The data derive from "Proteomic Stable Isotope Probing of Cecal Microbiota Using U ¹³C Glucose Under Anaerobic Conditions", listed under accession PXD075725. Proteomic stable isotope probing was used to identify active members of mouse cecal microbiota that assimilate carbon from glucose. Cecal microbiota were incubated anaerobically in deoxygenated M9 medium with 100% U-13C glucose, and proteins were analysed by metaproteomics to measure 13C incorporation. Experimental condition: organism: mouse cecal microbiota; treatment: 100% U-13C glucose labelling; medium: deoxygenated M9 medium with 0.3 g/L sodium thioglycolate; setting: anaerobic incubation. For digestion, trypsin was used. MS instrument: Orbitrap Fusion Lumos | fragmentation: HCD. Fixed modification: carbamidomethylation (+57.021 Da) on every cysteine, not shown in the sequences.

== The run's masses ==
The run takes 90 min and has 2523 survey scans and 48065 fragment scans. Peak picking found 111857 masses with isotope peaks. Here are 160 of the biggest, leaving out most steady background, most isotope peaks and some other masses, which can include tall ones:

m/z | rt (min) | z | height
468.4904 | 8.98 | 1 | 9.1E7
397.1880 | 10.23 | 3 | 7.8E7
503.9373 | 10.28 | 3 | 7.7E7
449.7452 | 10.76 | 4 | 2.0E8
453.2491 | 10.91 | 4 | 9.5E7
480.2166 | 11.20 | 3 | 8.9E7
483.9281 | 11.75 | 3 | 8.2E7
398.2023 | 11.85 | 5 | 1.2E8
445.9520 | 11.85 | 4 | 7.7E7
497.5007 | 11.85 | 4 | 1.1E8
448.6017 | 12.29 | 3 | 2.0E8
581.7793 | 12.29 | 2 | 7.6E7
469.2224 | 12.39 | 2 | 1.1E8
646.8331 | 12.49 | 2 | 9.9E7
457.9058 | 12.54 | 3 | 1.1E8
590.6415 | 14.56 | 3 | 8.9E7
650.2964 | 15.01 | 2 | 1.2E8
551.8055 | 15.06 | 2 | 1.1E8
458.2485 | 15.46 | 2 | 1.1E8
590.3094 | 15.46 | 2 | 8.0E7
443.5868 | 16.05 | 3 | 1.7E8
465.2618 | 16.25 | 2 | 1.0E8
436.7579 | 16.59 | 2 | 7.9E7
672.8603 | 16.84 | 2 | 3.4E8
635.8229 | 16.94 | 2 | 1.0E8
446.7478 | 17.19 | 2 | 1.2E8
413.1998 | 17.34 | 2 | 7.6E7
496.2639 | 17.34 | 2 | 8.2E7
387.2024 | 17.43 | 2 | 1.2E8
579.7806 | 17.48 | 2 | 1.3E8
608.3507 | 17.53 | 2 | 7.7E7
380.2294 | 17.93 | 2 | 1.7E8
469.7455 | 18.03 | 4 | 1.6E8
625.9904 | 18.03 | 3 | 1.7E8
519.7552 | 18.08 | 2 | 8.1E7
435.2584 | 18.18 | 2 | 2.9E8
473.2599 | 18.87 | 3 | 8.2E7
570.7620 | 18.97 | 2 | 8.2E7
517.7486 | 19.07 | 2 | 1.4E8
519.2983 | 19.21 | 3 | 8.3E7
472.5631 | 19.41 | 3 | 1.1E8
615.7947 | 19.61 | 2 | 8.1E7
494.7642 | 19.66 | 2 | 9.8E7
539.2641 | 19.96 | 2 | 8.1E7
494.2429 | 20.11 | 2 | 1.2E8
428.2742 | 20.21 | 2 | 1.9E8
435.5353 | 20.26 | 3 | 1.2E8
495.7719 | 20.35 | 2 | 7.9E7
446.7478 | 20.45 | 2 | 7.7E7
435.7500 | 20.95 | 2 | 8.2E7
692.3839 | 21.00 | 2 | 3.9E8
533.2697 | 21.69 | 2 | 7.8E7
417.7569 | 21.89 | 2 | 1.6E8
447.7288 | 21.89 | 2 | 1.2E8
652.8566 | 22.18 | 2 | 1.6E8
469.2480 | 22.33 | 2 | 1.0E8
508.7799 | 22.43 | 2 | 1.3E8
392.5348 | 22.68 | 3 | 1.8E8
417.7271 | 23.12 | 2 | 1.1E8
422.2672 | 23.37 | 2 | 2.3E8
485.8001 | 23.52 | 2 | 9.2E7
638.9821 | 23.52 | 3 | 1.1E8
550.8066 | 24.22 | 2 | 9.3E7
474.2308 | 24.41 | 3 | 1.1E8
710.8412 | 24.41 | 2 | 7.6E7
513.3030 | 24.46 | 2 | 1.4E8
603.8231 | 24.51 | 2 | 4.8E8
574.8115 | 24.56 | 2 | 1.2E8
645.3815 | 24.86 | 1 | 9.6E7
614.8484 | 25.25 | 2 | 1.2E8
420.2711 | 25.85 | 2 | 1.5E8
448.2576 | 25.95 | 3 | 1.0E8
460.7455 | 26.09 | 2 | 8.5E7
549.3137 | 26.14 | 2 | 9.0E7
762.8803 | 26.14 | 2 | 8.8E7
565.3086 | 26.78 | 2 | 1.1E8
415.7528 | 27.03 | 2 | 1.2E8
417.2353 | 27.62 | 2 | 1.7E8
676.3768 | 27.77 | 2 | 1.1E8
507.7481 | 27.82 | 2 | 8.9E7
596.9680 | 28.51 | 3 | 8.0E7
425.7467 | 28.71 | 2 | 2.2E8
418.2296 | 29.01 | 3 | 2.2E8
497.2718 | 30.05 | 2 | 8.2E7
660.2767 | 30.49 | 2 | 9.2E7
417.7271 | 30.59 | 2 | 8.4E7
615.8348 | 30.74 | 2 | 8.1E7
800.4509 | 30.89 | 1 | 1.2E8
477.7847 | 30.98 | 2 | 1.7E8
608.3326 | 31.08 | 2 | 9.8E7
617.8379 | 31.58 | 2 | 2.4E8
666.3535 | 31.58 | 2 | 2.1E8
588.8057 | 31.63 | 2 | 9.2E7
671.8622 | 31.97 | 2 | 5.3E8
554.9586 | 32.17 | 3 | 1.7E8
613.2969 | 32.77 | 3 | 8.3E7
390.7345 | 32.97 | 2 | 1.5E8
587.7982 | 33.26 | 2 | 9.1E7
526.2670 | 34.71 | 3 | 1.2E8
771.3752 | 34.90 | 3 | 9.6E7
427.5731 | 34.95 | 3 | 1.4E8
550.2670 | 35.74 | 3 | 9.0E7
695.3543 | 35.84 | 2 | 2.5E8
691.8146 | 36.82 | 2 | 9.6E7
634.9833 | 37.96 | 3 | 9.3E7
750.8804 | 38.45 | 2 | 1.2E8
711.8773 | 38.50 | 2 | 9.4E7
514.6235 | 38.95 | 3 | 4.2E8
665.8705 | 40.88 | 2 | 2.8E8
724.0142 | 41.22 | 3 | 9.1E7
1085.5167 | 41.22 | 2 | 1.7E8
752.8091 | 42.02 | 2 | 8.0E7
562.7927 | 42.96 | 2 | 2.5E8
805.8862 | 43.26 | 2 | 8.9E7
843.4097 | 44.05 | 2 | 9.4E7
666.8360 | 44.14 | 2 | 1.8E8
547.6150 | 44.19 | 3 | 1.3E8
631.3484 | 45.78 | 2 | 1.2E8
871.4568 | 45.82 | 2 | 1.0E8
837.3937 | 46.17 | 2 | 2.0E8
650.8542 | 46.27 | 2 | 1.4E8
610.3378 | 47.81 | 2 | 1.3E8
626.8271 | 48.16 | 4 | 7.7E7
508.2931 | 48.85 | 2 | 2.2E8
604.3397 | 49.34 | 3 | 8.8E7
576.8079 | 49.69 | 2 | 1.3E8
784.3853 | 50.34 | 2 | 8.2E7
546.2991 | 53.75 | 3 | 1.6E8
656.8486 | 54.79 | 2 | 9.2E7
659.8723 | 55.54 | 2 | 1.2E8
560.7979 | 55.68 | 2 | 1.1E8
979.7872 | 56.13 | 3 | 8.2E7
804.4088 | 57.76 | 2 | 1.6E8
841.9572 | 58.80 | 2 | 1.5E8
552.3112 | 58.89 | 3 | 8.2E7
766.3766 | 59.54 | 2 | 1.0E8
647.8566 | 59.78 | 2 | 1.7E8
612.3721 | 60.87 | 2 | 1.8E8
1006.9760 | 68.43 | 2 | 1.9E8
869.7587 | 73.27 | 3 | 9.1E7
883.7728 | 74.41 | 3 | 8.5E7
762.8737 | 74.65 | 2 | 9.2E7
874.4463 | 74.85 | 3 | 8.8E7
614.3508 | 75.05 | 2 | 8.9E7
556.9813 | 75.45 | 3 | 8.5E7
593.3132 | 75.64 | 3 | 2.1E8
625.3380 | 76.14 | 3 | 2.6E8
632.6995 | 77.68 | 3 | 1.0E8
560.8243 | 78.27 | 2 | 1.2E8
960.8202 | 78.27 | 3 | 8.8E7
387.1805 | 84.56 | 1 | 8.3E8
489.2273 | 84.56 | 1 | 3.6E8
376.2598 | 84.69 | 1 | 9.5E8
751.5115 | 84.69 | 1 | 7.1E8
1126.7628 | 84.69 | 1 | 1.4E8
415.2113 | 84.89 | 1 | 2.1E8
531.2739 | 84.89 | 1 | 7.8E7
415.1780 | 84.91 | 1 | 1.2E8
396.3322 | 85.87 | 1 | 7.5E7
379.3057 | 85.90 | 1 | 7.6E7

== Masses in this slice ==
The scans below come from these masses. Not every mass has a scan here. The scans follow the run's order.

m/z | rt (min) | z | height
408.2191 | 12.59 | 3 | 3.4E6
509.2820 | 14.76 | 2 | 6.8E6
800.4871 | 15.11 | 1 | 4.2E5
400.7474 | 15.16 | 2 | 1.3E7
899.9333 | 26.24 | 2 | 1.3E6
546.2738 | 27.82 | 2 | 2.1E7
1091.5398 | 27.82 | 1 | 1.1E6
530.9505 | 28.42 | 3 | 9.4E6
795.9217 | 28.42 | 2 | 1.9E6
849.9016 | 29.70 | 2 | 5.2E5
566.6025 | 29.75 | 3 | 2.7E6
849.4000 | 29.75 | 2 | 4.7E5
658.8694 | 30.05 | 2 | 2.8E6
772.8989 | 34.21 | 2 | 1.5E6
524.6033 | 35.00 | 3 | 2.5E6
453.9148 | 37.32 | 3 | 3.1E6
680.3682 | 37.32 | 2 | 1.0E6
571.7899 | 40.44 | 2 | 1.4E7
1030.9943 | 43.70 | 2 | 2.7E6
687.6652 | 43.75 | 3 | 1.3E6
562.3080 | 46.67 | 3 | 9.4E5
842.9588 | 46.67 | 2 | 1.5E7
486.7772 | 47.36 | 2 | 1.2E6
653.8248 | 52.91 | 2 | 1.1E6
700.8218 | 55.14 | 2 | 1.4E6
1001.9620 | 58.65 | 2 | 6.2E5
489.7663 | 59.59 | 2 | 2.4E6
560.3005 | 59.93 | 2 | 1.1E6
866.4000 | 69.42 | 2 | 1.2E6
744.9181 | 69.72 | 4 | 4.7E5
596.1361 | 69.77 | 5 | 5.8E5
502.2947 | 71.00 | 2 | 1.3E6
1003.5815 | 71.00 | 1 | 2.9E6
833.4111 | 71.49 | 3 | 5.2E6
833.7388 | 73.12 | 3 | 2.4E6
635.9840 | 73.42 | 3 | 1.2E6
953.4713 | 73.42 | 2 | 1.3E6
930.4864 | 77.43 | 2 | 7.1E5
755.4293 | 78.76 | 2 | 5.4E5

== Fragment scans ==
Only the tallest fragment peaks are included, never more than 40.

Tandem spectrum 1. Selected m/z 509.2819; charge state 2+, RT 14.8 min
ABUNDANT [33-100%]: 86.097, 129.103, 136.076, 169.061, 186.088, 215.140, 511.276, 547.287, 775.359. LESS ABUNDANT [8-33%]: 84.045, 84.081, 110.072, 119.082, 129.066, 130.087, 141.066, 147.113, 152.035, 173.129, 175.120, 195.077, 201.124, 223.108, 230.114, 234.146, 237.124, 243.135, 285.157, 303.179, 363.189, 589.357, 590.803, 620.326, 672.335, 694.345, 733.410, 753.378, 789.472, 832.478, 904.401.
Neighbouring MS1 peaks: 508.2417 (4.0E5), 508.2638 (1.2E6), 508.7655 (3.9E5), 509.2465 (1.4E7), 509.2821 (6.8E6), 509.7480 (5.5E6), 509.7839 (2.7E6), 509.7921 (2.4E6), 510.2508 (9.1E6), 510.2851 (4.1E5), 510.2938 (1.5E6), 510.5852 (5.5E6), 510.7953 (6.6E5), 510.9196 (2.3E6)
Matches: {"GQVIASDSIK": 0.85, "other": 0.15}
Assignments:
y1: 147.113
y6: 620.326
y7: 733.410
y8: 832.478
b2: 186.088
b3: 285.157
y1-H2O: 129.103
y1-NH3: 130.087
b2-NH3: 169.061
immonium Q-NH3: 84.045
immonium K-NH3: 84.081
immonium L/I: 86.097

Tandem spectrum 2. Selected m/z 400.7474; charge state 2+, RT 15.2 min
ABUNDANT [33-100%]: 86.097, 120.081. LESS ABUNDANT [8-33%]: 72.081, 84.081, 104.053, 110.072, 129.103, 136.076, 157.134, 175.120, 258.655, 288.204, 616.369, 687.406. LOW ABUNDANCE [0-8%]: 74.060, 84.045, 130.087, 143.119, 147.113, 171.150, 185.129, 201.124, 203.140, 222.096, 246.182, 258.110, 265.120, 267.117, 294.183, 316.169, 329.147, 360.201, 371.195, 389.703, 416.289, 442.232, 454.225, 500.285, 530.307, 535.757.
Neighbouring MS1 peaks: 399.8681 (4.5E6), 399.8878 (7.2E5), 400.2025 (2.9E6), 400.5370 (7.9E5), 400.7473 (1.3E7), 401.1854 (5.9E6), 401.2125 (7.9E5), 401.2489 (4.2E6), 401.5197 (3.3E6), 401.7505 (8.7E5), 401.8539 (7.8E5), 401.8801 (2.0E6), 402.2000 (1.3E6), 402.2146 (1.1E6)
Matches: {"IAAEGIVK": 0.99}
Assignments:
y1: 147.113
y2: 246.182
y4: 416.289
y6: 616.369
y7: 687.406
b2: 185.129
b5: 442.232
y1-H2O: 129.103
y1-NH3: 130.087
a2: 157.134
int AEG: 258.110
int AAEG: 329.147
int AEGI: 371.195
immonium V: 72.081
immonium E-H2O: 84.045
immonium K-NH3: 84.081
immonium L/I: 86.097

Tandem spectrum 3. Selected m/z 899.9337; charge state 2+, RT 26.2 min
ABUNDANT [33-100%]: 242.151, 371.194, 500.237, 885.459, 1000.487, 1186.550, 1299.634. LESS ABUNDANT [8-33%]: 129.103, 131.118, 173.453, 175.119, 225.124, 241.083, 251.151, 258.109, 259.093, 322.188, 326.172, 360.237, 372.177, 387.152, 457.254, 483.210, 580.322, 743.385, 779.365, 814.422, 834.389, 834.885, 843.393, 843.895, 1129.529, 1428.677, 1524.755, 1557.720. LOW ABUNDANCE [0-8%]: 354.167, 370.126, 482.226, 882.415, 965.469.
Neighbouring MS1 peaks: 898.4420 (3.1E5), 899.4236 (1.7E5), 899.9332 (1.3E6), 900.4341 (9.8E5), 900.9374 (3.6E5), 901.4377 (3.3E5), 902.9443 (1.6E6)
Matches: {"IQEELGDAAQ(deam)YGYGKR": 0.95}
Assignments:
y1: 175.119
y3: 360.237
y5: 580.322
y6: 743.385
y10: 1129.529
y11: 1186.550
y12: 1299.634
y13: 1428.677
y14: 1557.720
y14++: 779.365
y15++: 843.393
b2: 242.151
b3: 371.194
b4: 500.237
y15-H2O++: 834.389
y15-NH3++: 834.885
b2-NH3: 225.124
b3-NH3: 354.167
b4-H2O: 482.226
b4-NH3: 483.210
int EE-H2O: 241.083
int QE: 258.109
int EE: 259.093
int EEL: 372.177
int QEE: 387.152
y15++ isotope: 843.895

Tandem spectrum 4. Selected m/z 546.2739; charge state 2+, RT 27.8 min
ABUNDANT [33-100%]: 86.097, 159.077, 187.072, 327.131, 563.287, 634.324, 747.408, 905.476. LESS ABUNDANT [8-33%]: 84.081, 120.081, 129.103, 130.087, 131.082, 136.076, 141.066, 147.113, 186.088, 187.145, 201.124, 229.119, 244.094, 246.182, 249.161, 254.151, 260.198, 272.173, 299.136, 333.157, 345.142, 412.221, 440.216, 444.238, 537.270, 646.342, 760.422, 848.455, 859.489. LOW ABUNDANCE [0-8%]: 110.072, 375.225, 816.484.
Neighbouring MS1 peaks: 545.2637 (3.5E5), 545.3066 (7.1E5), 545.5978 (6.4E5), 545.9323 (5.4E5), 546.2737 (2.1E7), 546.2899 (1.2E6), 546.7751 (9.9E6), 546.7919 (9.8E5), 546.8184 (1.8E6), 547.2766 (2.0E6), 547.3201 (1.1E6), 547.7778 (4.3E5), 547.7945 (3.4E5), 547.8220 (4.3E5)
Matches: {"DAGTIAGMEVK": 0.99}
Assignments:
y1: 147.113
y2: 246.182
y3: 375.225
y5: 563.287
y6: 634.324
y7: 747.408
y8: 848.455
y9: 905.476
b2: 187.072
b3: 244.094
b4: 345.142
y1-H2O: 129.103
y1-NH3: 130.087
y9-H2O++: 444.238
b4-H2O: 327.131
b5-H2O: 440.216
a2: 159.077
parent-H2O++: 537.270
int EV-CO: 201.124
int EV: 229.119
immonium K-NH3: 84.081
immonium L/I: 86.097

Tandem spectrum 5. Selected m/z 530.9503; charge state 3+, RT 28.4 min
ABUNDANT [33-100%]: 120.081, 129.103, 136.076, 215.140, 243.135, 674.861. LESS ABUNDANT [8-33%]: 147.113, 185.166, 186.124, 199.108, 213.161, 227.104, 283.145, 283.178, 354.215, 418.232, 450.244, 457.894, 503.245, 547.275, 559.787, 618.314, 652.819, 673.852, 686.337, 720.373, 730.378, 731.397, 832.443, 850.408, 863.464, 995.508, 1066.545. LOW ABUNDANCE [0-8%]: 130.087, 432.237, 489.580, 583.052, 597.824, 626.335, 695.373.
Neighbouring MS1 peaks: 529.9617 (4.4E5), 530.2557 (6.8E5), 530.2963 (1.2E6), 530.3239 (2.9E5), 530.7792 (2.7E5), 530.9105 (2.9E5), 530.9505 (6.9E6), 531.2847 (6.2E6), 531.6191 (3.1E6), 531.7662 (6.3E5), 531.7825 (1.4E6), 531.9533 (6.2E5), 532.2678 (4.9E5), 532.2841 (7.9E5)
Matches: {"IEPGKAYTLAEAAEK": 0.99}
Assignments:
y1: 147.113
y4: 418.232
y5: 547.275
y6: 618.314
y7: 731.397
y8: 832.443
y9: 995.508
y10: 1066.545
y11++: 597.824
y12++: 626.335
y13++: 674.861
y13+++: 450.244
b2: 243.135
y1-H2O: 129.103
y1-NH3: 130.087
y14-H2O++: 730.378
a2: 215.140
int GK: 186.124
int EP-CO: 199.108
int EP: 227.104
int PGK: 283.178
int PGKA: 354.215
immonium Y: 136.076

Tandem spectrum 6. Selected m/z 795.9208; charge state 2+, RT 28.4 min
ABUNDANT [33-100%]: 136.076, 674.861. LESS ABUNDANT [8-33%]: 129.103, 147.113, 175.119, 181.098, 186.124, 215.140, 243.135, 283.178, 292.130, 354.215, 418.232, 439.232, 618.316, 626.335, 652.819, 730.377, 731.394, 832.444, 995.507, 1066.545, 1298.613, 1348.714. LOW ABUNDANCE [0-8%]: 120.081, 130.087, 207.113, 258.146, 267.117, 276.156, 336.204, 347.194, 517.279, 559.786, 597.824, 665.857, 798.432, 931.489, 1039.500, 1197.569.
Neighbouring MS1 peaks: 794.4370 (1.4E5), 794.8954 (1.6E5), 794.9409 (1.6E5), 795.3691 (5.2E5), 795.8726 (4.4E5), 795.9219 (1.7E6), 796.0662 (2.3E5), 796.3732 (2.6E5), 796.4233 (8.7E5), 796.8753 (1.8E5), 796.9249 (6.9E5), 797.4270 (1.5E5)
Same neutral mass as scan 5, in a different charge state and at about the same time. Shared peaks include that scan's y6, y7, y8, y9, y10, y11++, y12++ and y13++.
Matches: {"IEPGKAYTLAEAAEK": 0.99}
Assignments:
y1: 147.113
y2: 276.156
y3: 347.194
y4: 418.232
y6: 618.316
y7: 731.394
y8: 832.444
y9: 995.507
y10: 1066.545
y11++: 597.824
y12++: 626.335
y13: 1348.714
y13++: 674.861
b2: 243.135
y1-H2O: 129.103
y1-NH3: 130.087
y2-H2O: 258.146
y13-H2O++: 665.857
y14-H2O++: 730.377
a2: 215.140
int GK: 186.124
int PGK: 283.178
int PGKA: 354.215
int PGKAY: 517.279
immonium Y: 136.076

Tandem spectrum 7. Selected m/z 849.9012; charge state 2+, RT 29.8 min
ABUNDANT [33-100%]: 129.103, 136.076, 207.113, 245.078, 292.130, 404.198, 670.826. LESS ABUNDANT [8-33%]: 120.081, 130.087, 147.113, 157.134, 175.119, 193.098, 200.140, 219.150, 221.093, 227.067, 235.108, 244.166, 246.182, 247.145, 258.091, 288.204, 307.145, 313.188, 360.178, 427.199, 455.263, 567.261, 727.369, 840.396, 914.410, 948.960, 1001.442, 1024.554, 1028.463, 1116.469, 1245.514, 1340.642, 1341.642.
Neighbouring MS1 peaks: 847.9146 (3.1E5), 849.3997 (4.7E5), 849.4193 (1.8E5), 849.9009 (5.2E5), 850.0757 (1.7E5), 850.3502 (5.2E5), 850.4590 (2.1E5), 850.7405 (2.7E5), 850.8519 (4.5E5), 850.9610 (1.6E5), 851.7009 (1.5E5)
Matches: {"EDLPSKEMYEETVK via the M+1 peak": 0.90}
Assignments:
y1: 147.113
y2: 246.182
y8: 1028.463
y11: 1340.642
y11++: 670.826
y12++: 727.369
b2: 245.078
y1-H2O: 129.103
y1-NH3: 130.087
b2-H2O: 227.067
parent-H2O++: 840.396
int PSK: 313.188
immonium Y: 136.076
y11 isotope: 1341.642

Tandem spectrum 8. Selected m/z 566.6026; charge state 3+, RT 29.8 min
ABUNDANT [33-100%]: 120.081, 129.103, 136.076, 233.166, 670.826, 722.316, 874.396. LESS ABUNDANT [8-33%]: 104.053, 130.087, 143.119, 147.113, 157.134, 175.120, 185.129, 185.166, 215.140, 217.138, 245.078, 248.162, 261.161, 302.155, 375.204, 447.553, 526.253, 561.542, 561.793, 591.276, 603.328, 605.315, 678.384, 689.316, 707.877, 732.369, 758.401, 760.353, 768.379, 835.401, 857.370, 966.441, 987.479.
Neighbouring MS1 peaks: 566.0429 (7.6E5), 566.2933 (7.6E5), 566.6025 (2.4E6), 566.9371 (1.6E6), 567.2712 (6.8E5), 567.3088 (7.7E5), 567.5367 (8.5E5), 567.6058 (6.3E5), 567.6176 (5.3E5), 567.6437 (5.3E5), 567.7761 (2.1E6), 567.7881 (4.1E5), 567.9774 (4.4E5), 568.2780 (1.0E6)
Matches: {"EDLPSKEMYEETVK": 0.90}
Assignments:
y1: 147.113
y5: 605.315
y6: 768.379
y11++: 670.826
y11+++: 447.553
b2: 245.078
y1-H2O: 129.103
y1-NH3: 130.087
immonium M: 104.053
immonium Y: 136.076

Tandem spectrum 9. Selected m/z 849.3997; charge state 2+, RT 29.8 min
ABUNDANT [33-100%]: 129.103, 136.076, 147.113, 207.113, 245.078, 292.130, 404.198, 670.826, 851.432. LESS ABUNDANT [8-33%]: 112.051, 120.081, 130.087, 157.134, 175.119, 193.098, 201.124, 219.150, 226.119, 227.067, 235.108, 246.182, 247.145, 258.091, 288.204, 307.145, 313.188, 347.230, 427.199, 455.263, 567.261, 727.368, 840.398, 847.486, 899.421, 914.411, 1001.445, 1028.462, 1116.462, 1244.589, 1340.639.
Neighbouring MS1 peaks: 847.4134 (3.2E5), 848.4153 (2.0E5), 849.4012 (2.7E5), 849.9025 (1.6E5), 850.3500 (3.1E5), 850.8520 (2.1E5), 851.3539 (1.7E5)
The same neutral mass as scan 8, at another charge and at about the same time. Shared peaks include scan 8's b2, y1 and y11++.
Matches: {"EDLPSKEMYEETVK": 0.99}
Assignments:
y1: 147.113
y2: 246.182
y3: 347.230
y7: 899.421
y8: 1028.462
y11: 1340.639
y11++: 670.826
y12++: 727.368
b2: 245.078
y1-H2O: 129.103
y1-NH3: 130.087
b2-H2O: 227.067
parent-H2O++: 840.398
int PSK: 313.188
immonium Y: 136.076

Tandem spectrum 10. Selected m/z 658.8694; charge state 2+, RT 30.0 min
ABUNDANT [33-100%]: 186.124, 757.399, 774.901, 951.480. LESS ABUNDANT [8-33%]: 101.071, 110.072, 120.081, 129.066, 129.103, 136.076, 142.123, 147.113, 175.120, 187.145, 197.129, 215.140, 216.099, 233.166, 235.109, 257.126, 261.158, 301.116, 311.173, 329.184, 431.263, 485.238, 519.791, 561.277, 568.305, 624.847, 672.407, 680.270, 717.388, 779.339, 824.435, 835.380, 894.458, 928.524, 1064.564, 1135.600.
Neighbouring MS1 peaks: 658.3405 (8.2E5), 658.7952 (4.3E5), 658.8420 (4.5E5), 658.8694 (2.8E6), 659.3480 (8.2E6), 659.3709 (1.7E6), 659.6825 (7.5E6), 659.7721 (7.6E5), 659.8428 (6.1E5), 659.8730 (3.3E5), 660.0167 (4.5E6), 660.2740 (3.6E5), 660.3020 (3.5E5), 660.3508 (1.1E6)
Matches: {"LFQQQLQAVNK": 0.99}
Assignments:
y1: 147.113
y4: 431.263
y6: 672.407
y8: 928.524
b2: 261.158
y1-H2O: 129.103
a2: 233.166
immonium Q: 101.071
immonium F: 120.081

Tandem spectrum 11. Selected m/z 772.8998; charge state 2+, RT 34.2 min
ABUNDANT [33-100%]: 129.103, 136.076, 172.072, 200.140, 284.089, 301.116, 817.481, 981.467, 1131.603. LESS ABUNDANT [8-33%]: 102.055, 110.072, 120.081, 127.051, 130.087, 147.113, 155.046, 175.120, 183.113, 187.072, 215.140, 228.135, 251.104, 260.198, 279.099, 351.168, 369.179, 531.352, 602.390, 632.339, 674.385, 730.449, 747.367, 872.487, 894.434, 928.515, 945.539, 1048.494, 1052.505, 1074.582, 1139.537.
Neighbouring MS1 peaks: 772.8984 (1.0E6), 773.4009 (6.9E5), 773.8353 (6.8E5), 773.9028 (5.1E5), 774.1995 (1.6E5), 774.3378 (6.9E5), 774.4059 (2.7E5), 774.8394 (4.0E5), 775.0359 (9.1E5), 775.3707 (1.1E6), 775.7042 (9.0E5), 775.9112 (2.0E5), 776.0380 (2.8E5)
Matches: {"GNEIGEQSGAASAILK": 0.99}
Assignments:
y1: 147.113
y2: 260.198
y5: 531.352
y6: 602.390
y8: 730.449
y9: 817.481
y10: 945.539
y11: 1074.582
y12: 1131.603
b2: 172.072
b3: 301.116
y1-H2O: 129.103
y1-NH3: 130.087
y10-NH3: 928.515
b2-NH3: 155.046
b3-NH3: 284.089
int GE: 187.072
immonium E: 102.055

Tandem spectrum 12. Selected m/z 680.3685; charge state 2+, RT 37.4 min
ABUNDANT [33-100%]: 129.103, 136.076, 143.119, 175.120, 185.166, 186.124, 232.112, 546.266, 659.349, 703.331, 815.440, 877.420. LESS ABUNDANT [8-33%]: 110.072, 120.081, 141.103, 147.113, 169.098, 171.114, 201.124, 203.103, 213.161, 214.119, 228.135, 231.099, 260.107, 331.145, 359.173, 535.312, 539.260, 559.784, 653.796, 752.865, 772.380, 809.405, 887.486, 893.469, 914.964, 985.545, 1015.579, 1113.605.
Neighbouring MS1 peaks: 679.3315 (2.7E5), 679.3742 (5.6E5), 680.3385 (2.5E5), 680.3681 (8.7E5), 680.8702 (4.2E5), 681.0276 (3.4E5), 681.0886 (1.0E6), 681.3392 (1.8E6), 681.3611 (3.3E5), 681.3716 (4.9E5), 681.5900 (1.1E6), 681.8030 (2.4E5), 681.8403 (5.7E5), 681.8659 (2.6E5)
Matches: {"NVMKDELIEIR": 0.90}
Assignments:
y1: 175.120
y7: 887.486
y8: 1015.579
b2: 214.119
a2: 186.124

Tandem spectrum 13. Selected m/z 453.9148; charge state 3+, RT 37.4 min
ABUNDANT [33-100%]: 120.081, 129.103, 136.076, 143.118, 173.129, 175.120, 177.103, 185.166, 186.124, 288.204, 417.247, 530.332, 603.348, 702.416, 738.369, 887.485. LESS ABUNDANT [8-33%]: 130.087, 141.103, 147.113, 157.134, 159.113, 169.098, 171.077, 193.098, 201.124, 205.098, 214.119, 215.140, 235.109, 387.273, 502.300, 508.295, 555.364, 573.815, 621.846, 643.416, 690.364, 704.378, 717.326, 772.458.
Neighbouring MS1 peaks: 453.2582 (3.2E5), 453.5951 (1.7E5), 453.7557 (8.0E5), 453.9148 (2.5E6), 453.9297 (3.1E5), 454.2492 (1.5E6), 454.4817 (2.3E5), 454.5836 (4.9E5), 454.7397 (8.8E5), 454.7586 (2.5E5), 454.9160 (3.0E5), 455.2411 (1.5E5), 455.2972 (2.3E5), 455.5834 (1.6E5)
The same neutral mass as scan 12, at another charge and at about the same time. Recurring here: scan 12's b2, y1 and y7.
Matches: {"NVMKDELIEIR": 0.99}
Assignments:
y1: 175.120
y2: 288.204
y3: 417.247
y4: 530.332
y5: 643.416
y6: 772.458
y7: 887.485
y8++: 508.295
y9++: 573.815
b2: 214.119
b6: 717.326
a2: 186.124

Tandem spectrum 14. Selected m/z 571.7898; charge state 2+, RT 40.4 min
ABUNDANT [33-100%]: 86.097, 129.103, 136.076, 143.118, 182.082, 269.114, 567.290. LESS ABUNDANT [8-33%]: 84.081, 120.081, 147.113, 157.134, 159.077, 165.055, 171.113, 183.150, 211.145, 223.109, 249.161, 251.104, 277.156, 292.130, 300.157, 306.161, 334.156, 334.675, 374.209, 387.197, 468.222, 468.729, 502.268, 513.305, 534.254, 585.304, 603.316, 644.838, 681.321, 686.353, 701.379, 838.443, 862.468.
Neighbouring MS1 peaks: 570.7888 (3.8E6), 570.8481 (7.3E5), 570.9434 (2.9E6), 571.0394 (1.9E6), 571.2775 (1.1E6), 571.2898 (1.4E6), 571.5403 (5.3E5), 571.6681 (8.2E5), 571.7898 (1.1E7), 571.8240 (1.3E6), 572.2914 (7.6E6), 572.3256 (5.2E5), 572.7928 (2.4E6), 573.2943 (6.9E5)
Matches: {"AVPIYQTTSY": 0.50, "other": 0.50}
Assignments:
y1: 182.082
y2: 269.114
b2: 171.113
y2-H2O: 251.104
a2: 143.118
int PI-CO: 183.150
int PI: 211.145
int IY-CO: 249.161
int IY: 277.156
int YQ: 292.130
int PIY: 374.209
int PIYQ: 502.268
int PIYQT: 603.316
immonium L/I: 86.097
immonium Y: 136.076

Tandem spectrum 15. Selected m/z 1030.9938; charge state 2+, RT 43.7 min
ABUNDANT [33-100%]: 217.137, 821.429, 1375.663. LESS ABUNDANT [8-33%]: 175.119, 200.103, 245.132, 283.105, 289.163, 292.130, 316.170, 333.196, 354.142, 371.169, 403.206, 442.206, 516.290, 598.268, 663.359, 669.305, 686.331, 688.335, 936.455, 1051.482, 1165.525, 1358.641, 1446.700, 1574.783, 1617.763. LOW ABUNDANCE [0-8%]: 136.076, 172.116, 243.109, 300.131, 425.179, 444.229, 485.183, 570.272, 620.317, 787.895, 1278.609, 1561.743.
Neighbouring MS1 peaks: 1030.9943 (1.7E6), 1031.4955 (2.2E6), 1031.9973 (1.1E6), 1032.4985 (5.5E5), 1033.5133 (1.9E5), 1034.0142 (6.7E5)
Matches: {"MIAQGNAPLNDDGTFINNR": 0.99}
Assignments:
y1: 175.119
y2: 289.163
y3: 403.206
y4: 516.290
y5: 663.359
y7: 821.429
y8: 936.455
y9: 1051.482
y10: 1165.525
y11: 1278.609
y12: 1375.663
y12++: 688.335
y13: 1446.700
y15: 1617.763
b2: 245.132
b3: 316.170
b4: 444.229
b7: 686.331
y12-NH3: 1358.641
b6-NH3: 598.268
b7-NH3: 669.305
a2: 217.137
int AQ: 200.103
int GNA: 243.109
int QGN: 300.131
int AQGN: 371.169

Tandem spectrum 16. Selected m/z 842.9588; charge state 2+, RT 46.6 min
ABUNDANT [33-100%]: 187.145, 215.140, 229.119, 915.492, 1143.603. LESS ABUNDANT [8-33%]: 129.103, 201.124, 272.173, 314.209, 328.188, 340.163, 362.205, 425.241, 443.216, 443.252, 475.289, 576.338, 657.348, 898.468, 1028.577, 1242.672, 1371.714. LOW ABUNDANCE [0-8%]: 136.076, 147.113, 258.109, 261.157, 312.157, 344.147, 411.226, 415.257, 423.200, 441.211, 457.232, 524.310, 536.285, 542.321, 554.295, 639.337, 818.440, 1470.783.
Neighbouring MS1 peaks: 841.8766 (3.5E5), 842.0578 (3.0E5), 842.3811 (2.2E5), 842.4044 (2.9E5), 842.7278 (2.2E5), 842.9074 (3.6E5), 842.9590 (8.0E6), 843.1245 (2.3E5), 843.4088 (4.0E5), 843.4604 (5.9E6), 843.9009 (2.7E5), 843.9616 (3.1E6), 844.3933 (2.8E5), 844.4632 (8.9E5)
Matches: {"TIVEVDLPNQTITNK": 0.99}
Assignments:
y1: 147.113
y2: 261.157
y3: 362.205
y4: 475.289
y5: 576.338
y7: 818.440
y8: 915.492
y9: 1028.577
y10: 1143.603
y11: 1242.672
y12: 1371.714
y13: 1470.783
b2: 215.140
b3: 314.209
b4: 443.252
b5: 542.321
b6: 657.348
y1-H2O: 129.103
y8-NH3: 898.468
b4-H2O: 425.241
b5-H2O: 524.310
b6-H2O: 639.337
a2: 187.145
a4: 415.257
int VE-CO: 201.124
int VE: 229.119
int VEV: 328.188
int PNQ: 340.163
int EVD: 344.147
int PNQT: 441.211
int VEVD: 443.216
int EVDL: 457.232
int PNQTI: 554.295

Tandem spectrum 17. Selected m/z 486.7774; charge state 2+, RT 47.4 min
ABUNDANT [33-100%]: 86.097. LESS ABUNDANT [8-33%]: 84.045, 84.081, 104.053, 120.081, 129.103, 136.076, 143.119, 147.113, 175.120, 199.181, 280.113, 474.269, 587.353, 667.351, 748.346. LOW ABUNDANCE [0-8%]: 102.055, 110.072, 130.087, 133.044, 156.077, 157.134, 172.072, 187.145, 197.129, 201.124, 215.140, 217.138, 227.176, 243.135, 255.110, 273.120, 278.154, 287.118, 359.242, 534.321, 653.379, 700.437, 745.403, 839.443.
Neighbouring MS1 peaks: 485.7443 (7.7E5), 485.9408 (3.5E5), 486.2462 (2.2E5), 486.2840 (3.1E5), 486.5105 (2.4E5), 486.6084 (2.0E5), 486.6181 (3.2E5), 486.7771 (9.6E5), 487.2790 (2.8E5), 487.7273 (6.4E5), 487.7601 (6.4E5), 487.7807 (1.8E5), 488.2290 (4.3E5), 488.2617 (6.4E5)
Matches: {"GNTLLDALR": 0.95}
Assignments:
y1: 175.120
y3: 359.242
y4: 474.269
y5: 587.353
y6: 700.437
b2: 172.072
b3: 273.120
b3-H2O: 255.110
int TL-CO: 187.145
int TL-H2O: 197.129
int LL-CO: 199.181
int TL: 215.140
int LL: 227.176
immonium L/I: 86.097

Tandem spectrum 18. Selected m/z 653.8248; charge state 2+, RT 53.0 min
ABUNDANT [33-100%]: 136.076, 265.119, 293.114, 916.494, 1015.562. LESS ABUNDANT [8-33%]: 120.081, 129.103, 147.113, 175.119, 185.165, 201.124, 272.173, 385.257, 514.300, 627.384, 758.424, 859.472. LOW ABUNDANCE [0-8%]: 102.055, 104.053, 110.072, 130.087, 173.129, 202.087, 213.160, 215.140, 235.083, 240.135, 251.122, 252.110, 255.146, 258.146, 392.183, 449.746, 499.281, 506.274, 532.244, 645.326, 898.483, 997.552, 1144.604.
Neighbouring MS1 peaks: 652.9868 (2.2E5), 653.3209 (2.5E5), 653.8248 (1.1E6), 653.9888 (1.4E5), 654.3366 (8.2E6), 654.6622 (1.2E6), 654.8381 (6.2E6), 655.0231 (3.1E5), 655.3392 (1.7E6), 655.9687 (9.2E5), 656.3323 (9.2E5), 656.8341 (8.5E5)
Matches: {"NHSDLFGEFLK": 0.30, "other": 0.70}
Assignments:
y1: 147.113
b2: 252.110
y1-H2O: 129.103
y1-NH3: 130.087
b2-NH3: 235.083
immonium E: 102.055
immonium H: 110.072
immonium F: 120.081
Likely co-fragmented peptide: YEVGTMIEIPR (2+, m/z 654.34): y1 175.119, y2 272.173, b2 293.114, y3 385.257, b3 392.183, y4 514.300, y5 627.384, y6 758.424, y7 859.472, y8 916.494, y9 1015.562, y10 1144.604

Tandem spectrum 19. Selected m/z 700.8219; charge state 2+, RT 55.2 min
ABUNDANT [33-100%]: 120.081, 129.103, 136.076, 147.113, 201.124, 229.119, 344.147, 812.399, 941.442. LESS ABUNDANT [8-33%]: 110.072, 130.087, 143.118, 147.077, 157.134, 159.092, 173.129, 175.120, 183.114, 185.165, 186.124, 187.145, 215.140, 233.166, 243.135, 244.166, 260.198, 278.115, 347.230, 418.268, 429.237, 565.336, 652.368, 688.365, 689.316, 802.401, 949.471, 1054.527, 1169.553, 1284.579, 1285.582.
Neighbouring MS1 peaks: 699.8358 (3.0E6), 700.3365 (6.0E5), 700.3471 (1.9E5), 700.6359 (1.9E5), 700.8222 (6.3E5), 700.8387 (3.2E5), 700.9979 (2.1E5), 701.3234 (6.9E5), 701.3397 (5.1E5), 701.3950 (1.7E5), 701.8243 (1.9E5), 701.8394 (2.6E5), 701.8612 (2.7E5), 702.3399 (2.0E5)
Matches: {"SSYNFLTDYYK": 0.90}
Assignments:
y1: 147.113
y5: 689.316
y6: 802.401
y7: 949.471
y1-H2O: 129.103
y1-NH3: 130.087
a2: 147.077
immonium F: 120.081
immonium Y: 136.076
Likely co-fragmented peptide: LDDLECSFASLK (2+, m/z 699.33): b2 229.119, y2 260.198, b3 344.147, y3 347.230, y4 418.268, y5 565.336, y6 652.368, y7 812.399, y8 941.442, y9 1054.527, y10 1169.553, y11 1284.579

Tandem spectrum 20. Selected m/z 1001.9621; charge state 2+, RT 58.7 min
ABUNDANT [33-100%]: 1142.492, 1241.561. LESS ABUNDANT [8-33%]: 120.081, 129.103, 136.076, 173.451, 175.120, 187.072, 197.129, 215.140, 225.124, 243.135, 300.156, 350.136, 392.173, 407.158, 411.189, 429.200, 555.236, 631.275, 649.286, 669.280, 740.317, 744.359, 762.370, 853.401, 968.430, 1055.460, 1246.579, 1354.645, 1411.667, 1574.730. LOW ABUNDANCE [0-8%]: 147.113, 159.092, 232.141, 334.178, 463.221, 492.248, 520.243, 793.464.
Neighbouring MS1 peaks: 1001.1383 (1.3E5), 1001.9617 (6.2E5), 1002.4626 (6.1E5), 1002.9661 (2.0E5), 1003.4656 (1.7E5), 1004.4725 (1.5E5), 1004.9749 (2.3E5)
Matches: {"EIGEYGLVSSDIANYCGR": 0.99}
Assignments:
y1: 175.120
y2: 232.141
y3: 392.173
y4: 555.236
y5: 669.280
y6: 740.317
y7: 853.401
y8: 968.430
y9: 1055.460
y10: 1142.492
y11: 1241.561
y12: 1354.645
y13: 1411.667
y14: 1574.730
b2: 243.135
b3: 300.156
b4: 429.200
b6: 649.286
b7: 762.370
b2-H2O: 225.124
b4-H2O: 411.189
b6-H2O: 631.275
b7-H2O: 744.359
a2: 215.140
int GE: 187.072
int YGL: 334.178
int GEY: 350.136
int GEYG: 407.158
int IGEY: 463.221
immonium Y: 136.076

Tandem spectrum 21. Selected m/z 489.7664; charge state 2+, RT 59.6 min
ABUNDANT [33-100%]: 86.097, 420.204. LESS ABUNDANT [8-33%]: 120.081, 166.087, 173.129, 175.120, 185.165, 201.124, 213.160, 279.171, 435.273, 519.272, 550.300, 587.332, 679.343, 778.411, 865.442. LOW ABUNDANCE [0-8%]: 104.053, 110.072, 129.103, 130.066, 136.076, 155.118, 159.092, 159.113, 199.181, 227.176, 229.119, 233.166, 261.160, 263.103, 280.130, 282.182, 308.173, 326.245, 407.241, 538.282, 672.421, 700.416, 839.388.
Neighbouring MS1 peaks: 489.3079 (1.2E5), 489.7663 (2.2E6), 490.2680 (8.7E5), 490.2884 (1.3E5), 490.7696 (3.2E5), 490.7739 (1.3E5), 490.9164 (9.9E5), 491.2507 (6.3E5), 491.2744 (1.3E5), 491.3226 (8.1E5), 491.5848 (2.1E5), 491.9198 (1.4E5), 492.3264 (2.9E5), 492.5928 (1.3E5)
Matches: {"LSVEDFIR": 0.98}
Assignments:
y1: 175.120
y3: 435.273
y4: 550.300
y5: 679.343
y6: 778.411
y7: 865.442
b2: 201.124
b3-H2O: 282.182
a2: 173.129
int VE: 229.119
int FI-CO: 233.166
int FI: 261.160
int DF: 263.103
immonium L/I: 86.097
immonium F: 120.081

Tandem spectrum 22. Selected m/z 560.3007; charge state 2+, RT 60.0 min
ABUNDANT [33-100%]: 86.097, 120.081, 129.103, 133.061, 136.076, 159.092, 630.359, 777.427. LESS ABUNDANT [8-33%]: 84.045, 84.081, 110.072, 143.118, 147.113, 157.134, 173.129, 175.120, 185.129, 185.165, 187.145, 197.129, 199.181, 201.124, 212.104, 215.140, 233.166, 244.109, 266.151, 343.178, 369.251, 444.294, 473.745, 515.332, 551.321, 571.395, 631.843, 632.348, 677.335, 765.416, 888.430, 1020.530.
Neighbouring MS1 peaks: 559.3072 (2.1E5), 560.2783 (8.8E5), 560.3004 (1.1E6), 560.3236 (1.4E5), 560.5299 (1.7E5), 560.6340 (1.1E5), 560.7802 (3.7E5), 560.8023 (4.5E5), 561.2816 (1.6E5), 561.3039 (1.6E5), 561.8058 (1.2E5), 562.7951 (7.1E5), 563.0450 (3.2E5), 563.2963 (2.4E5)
Matches: {"VGWFDAVVAR": 0.99}
Assignments:
y1: 175.120
y4: 444.294
y5: 515.332
y6: 630.359
y7: 777.427
y9: 1020.530
b3: 343.178
y8-NH3++: 473.745
a2: 129.103
immonium F: 120.081
immonium W: 159.092

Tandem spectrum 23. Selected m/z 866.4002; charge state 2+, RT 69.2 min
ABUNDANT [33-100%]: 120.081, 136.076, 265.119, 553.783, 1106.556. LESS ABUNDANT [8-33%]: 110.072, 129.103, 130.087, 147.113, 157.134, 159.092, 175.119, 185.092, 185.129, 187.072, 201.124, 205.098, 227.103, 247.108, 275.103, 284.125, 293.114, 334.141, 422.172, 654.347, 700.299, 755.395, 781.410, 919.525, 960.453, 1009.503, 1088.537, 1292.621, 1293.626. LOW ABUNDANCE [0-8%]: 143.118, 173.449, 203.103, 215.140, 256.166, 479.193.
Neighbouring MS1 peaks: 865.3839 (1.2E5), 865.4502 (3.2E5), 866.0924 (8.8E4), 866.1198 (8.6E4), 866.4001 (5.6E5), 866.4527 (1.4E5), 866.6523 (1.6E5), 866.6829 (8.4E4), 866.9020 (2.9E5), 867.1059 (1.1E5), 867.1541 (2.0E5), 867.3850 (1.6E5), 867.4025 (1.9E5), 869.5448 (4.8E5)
Matches: {"EYFGEPPMSATDFLK": 0.90}
Assignments:
y1: 147.113
y7: 781.410
y9: 1009.503
y10: 1106.556
y10++: 553.783
y12: 1292.621
b2: 293.114
y1-H2O: 129.103
y1-NH3: 130.087
y10-H2O: 1088.537
b2-H2O: 275.103
b3-H2O: 422.172
b4-H2O: 479.193
a2: 265.119
int GE: 187.072
int FG: 205.098
int EP: 227.103
int GEP: 284.125
int FGE: 334.141
immonium F: 120.081
immonium Y: 136.076
y12 isotope: 1293.626

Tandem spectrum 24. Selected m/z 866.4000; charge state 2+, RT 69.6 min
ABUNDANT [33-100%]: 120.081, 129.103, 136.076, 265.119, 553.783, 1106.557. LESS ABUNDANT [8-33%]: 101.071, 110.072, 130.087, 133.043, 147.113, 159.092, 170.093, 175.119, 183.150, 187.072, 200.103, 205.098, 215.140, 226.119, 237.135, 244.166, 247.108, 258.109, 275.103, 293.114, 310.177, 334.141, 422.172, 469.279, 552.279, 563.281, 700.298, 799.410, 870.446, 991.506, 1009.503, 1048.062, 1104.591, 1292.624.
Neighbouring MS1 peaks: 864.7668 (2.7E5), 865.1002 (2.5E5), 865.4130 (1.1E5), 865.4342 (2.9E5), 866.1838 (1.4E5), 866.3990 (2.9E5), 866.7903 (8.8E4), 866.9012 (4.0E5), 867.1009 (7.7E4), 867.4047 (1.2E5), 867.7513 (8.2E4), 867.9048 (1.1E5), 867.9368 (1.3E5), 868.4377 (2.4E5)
The same precursor as scan 23 and at about the same time. The peaks in common include that scan's b2, y1, y9, y10, y10++ and y12.
Matches: {"EYFGEPPMSATDFLK": 0.90}
Assignments:
y1: 147.113
y9: 1009.503
y10: 1106.557
y10++: 553.783
y12: 1292.624
b2: 293.114
y1-H2O: 129.103
y1-NH3: 130.087
b2-H2O: 275.103
b3-H2O: 422.172
a2: 265.119
int GE: 187.072
int FG: 205.098
int FGE: 334.141
immonium F: 120.081
immonium Y: 136.076

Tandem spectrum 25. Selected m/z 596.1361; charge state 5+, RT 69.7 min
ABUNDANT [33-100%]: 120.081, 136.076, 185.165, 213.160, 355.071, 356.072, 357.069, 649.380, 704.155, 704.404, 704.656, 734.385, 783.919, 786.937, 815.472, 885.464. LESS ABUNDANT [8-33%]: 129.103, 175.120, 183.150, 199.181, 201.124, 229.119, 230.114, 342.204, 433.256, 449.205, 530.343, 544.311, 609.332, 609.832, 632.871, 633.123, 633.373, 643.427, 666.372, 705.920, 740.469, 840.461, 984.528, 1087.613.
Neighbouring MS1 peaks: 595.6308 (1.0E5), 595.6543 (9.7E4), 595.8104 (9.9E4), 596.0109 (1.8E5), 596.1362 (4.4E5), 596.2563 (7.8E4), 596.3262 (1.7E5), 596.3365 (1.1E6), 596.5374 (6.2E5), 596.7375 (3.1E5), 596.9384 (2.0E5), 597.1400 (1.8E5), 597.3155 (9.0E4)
Matches: {"YGIDPAKVTTVHNAVIPLSDELLNLKR": 0.90}
Assignments:
y1: 175.120
y4: 530.343
y5: 643.427
y9: 1087.613
y9++: 544.311
y11++: 649.380
y11+++: 433.256
y12++: 705.920
b4: 449.205
b14++: 734.385
b15++: 783.919
b16++: 840.461
immonium Y: 136.076

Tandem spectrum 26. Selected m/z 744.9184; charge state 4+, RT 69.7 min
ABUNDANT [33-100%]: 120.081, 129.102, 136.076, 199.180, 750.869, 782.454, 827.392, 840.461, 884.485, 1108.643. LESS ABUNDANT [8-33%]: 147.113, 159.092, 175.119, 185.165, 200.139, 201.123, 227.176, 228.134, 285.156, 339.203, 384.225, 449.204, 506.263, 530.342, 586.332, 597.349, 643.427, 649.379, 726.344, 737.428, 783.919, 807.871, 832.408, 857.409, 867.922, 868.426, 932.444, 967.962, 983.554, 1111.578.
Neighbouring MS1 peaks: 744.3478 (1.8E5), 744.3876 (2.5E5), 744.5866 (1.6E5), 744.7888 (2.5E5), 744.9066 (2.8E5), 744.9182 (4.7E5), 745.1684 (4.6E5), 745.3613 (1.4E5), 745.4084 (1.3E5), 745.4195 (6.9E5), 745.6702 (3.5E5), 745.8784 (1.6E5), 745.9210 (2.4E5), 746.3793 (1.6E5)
Same neutral mass as scan 25, in a different charge state and at about the same time. Shared peaks include that scan's b4, b15++, b16++, y1, y4, y5 and y11++.
Matches: {"YGIDPAKVTTVHNAVIPLSDELLNLKR": 0.60, "other": 0.40}
Assignments:
y1: 175.119
y4: 530.342
y5: 643.427
y11++: 649.379
b4: 449.204
b15++: 783.919
b16++: 840.461
y3-NH3++: 200.139
y8-NH3: 983.554
y14-NH3++: 782.454
int NAV: 285.156
immonium Y: 136.076

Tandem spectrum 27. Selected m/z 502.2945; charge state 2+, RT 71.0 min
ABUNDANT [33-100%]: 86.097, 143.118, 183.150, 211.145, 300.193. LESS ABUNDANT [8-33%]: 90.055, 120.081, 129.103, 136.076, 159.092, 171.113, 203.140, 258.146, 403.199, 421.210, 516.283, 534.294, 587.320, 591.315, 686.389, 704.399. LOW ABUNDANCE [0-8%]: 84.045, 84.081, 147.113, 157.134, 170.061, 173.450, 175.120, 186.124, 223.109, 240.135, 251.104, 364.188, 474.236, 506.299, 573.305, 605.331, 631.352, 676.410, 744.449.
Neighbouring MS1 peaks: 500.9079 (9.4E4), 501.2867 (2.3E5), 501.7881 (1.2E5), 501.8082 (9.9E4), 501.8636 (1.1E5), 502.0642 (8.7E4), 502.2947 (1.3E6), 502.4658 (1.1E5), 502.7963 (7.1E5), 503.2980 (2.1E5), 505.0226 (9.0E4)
Matches: {"AVSYIGIPLA": 0.99}
Assignments:
y1: 90.055
y2: 203.140
y3: 300.193
b2: 171.113
b3: 258.146
b4: 421.210
b5: 534.294
b6: 591.315
b7: 704.399
b3-H2O: 240.135
b4-H2O: 403.199
b5-H2O: 516.283
b6-H2O: 573.305
b7-H2O: 686.389
a2: 143.118
a5: 506.299
a7: 676.410
int IP-CO: 183.150
int IP: 211.145
int SY-CO: 223.109
int SY: 251.104
int SYI: 364.188
immonium L/I: 86.097
immonium Y: 136.076

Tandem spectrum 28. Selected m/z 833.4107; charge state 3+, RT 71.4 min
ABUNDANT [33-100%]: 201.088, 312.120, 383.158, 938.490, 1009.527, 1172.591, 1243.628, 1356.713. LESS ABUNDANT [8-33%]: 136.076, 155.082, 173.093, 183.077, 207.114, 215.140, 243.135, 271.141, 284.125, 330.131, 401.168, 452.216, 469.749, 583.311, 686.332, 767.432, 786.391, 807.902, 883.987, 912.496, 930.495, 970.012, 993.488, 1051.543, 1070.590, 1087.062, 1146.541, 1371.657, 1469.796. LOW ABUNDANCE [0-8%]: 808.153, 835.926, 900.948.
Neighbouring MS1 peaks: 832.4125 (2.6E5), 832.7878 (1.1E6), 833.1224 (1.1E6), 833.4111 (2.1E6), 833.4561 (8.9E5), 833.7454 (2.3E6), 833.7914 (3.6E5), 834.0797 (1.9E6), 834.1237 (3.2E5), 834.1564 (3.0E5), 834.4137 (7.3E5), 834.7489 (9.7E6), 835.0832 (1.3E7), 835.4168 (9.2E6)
Matches: {"LENGVWEVSLPEDALHNGDLYK": 0.60, "other": 0.40}
Assignments:
y12: 1371.657
y12++: 686.332
y14++: 786.391
y15++: 835.926
y17++: 993.488
b2: 243.135
a2: 215.140
immonium Y: 136.076

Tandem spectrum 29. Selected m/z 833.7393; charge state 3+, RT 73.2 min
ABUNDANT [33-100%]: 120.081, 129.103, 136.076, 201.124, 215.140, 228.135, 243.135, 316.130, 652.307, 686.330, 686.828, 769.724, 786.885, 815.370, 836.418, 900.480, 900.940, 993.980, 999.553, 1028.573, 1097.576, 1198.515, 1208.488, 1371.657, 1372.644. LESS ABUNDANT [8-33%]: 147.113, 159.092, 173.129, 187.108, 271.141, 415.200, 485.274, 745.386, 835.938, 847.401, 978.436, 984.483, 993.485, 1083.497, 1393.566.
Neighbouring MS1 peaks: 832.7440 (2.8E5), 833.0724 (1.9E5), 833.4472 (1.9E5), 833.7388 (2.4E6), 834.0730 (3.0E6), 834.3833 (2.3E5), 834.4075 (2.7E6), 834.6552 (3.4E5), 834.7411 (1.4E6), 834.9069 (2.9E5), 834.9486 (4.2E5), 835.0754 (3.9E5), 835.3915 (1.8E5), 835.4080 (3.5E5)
Matches: {"LENGVWEVSLPEDALHN(deam)GDLYK": 0.80, "other": 0.20}
Assignments:
y1: 147.113
y7: 847.401
y12: 1372.644
y12++: 686.828
y14++: 786.885
y15++: 836.418
y16++: 900.940
y17++: 993.980
b2: 243.135
y1-H2O: 129.103
y7-H2O++: 415.200
a2: 215.140
int SL-CO: 173.129
int VS: 187.108
int SL: 201.124
int NGV: 271.141
int WE: 316.130
immonium Y: 136.076
immonium W: 159.092

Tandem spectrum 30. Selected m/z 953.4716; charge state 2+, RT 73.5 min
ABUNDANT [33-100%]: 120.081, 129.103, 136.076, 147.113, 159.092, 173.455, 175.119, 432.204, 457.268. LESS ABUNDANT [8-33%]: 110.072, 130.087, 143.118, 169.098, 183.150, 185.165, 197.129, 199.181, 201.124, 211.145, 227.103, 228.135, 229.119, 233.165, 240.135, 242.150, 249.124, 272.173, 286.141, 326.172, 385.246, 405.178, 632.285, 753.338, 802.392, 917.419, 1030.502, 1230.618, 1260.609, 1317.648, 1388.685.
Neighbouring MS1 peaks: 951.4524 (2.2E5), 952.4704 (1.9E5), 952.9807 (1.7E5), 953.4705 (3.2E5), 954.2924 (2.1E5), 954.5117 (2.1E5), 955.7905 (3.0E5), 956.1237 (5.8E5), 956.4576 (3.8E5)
Matches: {"FEQLASSLIDAVAEPCR": 0.99}
Assignments:
y1: 175.119
y3: 432.204
y5: 632.285
y7: 802.392
y8: 917.419
y9: 1030.502
y11: 1230.618
y12: 1317.648
y13: 1388.685
b3: 405.178
a2: 249.124
int AVA: 242.150
int DAV: 286.141
immonium F: 120.081

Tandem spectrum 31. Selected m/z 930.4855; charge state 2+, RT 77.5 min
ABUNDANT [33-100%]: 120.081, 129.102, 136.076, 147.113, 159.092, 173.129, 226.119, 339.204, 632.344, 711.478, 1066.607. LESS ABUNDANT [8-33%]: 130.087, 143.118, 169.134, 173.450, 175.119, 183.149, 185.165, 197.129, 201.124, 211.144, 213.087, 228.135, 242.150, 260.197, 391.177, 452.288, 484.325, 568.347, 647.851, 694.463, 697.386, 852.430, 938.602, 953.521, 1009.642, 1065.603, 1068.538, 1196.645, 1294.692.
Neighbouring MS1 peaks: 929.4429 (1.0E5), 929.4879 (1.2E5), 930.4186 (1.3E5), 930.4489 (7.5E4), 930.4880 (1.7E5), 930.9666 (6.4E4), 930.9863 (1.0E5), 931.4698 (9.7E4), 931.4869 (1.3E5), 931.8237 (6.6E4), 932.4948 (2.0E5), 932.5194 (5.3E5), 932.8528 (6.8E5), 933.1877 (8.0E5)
Matches: not identified

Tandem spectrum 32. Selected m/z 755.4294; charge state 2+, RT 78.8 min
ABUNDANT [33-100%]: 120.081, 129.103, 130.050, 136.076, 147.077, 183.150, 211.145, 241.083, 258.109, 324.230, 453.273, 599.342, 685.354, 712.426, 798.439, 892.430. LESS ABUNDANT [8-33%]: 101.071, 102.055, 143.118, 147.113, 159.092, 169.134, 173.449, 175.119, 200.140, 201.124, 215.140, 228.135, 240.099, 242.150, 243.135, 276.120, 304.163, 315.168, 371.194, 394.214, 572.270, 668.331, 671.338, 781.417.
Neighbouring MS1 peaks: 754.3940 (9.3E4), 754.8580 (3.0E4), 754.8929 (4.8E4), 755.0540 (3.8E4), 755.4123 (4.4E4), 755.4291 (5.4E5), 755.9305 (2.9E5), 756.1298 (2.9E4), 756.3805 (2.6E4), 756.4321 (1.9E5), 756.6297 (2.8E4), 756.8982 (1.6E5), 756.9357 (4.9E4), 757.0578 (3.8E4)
Matches: {"ISNIQEILPLLEQ": 0.99}
Assignments:
y1: 147.077
y2: 276.120
y5: 599.342
y6: 712.426
b2: 201.124
b3: 315.168
b6: 685.354
b7: 798.439
y1-NH3: 130.050
y2-H2O: 258.109
y3-H2O: 371.194
b6-NH3: 668.331
b7-NH3: 781.417
int LP-CO: 183.150
int NI-CO: 200.140
int LP: 211.145
int EI-CO: 215.140
int NI: 228.135
int IQ: 242.150
int EI: 243.135
int ILP: 324.230
int EILP: 453.273
immonium Q: 101.071
immonium E: 102.055

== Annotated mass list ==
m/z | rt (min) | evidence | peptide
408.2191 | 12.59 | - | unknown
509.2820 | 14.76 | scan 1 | GQVIASDSIK
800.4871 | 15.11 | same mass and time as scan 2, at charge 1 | IAAEGIVK
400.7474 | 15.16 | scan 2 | IAAEGIVK
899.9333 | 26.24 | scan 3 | IQEELGDAAQ(deam)YGYGKR
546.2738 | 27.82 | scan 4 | DAGTIAGMEVK
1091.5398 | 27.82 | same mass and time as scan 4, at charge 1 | DAGTIAGMEVK
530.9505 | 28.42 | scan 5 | IEPGKAYTLAEAAEK
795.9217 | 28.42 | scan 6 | IEPGKAYTLAEAAEK
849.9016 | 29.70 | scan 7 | EDLPSKEMYEETVK via the M+1 peak
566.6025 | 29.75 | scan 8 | EDLPSKEMYEETVK
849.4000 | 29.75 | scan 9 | EDLPSKEMYEETVK
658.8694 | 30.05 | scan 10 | LFQQQLQAVNK
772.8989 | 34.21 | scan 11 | GNEIGEQSGAASAILK
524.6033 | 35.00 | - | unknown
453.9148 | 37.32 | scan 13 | NVMKDELIEIR
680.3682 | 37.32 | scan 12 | NVMKDELIEIR
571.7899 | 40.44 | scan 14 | AVPIYQTTSY (only a guess)
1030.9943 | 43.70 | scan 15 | MIAQGNAPLNDDGTFINNR
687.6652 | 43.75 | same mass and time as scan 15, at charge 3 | MIAQGNAPLNDDGTFINNR
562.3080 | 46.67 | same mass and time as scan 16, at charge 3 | TIVEVDLPNQTITNK
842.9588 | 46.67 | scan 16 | TIVEVDLPNQTITNK
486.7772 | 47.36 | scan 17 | GNTLLDALR
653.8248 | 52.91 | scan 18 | NHSDLFGEFLK (only a guess)
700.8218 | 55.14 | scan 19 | SSYNFLTDYYK
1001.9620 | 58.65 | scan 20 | EIGEYGLVSSDIANYCGR
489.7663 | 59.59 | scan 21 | LSVEDFIR
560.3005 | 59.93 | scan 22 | VGWFDAVVAR
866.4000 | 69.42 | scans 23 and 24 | EYFGEPPMSATDFLK
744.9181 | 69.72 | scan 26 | YGIDPAKVTTVHNAVIPLSDELLNLKR (uncertain)
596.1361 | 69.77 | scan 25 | YGIDPAKVTTVHNAVIPLSDELLNLKR
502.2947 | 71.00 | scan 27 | AVSYIGIPLA
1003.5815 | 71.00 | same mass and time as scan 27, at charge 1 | AVSYIGIPLA
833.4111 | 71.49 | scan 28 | LENGVWEVSLPEDALHNGDLYK (uncertain)
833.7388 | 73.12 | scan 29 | LENGVWEVSLPEDALHN(deam)GDLYK (uncertain)
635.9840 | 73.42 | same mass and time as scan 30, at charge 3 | FEQLASSLIDAVAEPCR
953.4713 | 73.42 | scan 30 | FEQLASSLIDAVAEPCR
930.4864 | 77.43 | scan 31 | unknown
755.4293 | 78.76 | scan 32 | ISNIQEILPLLEQ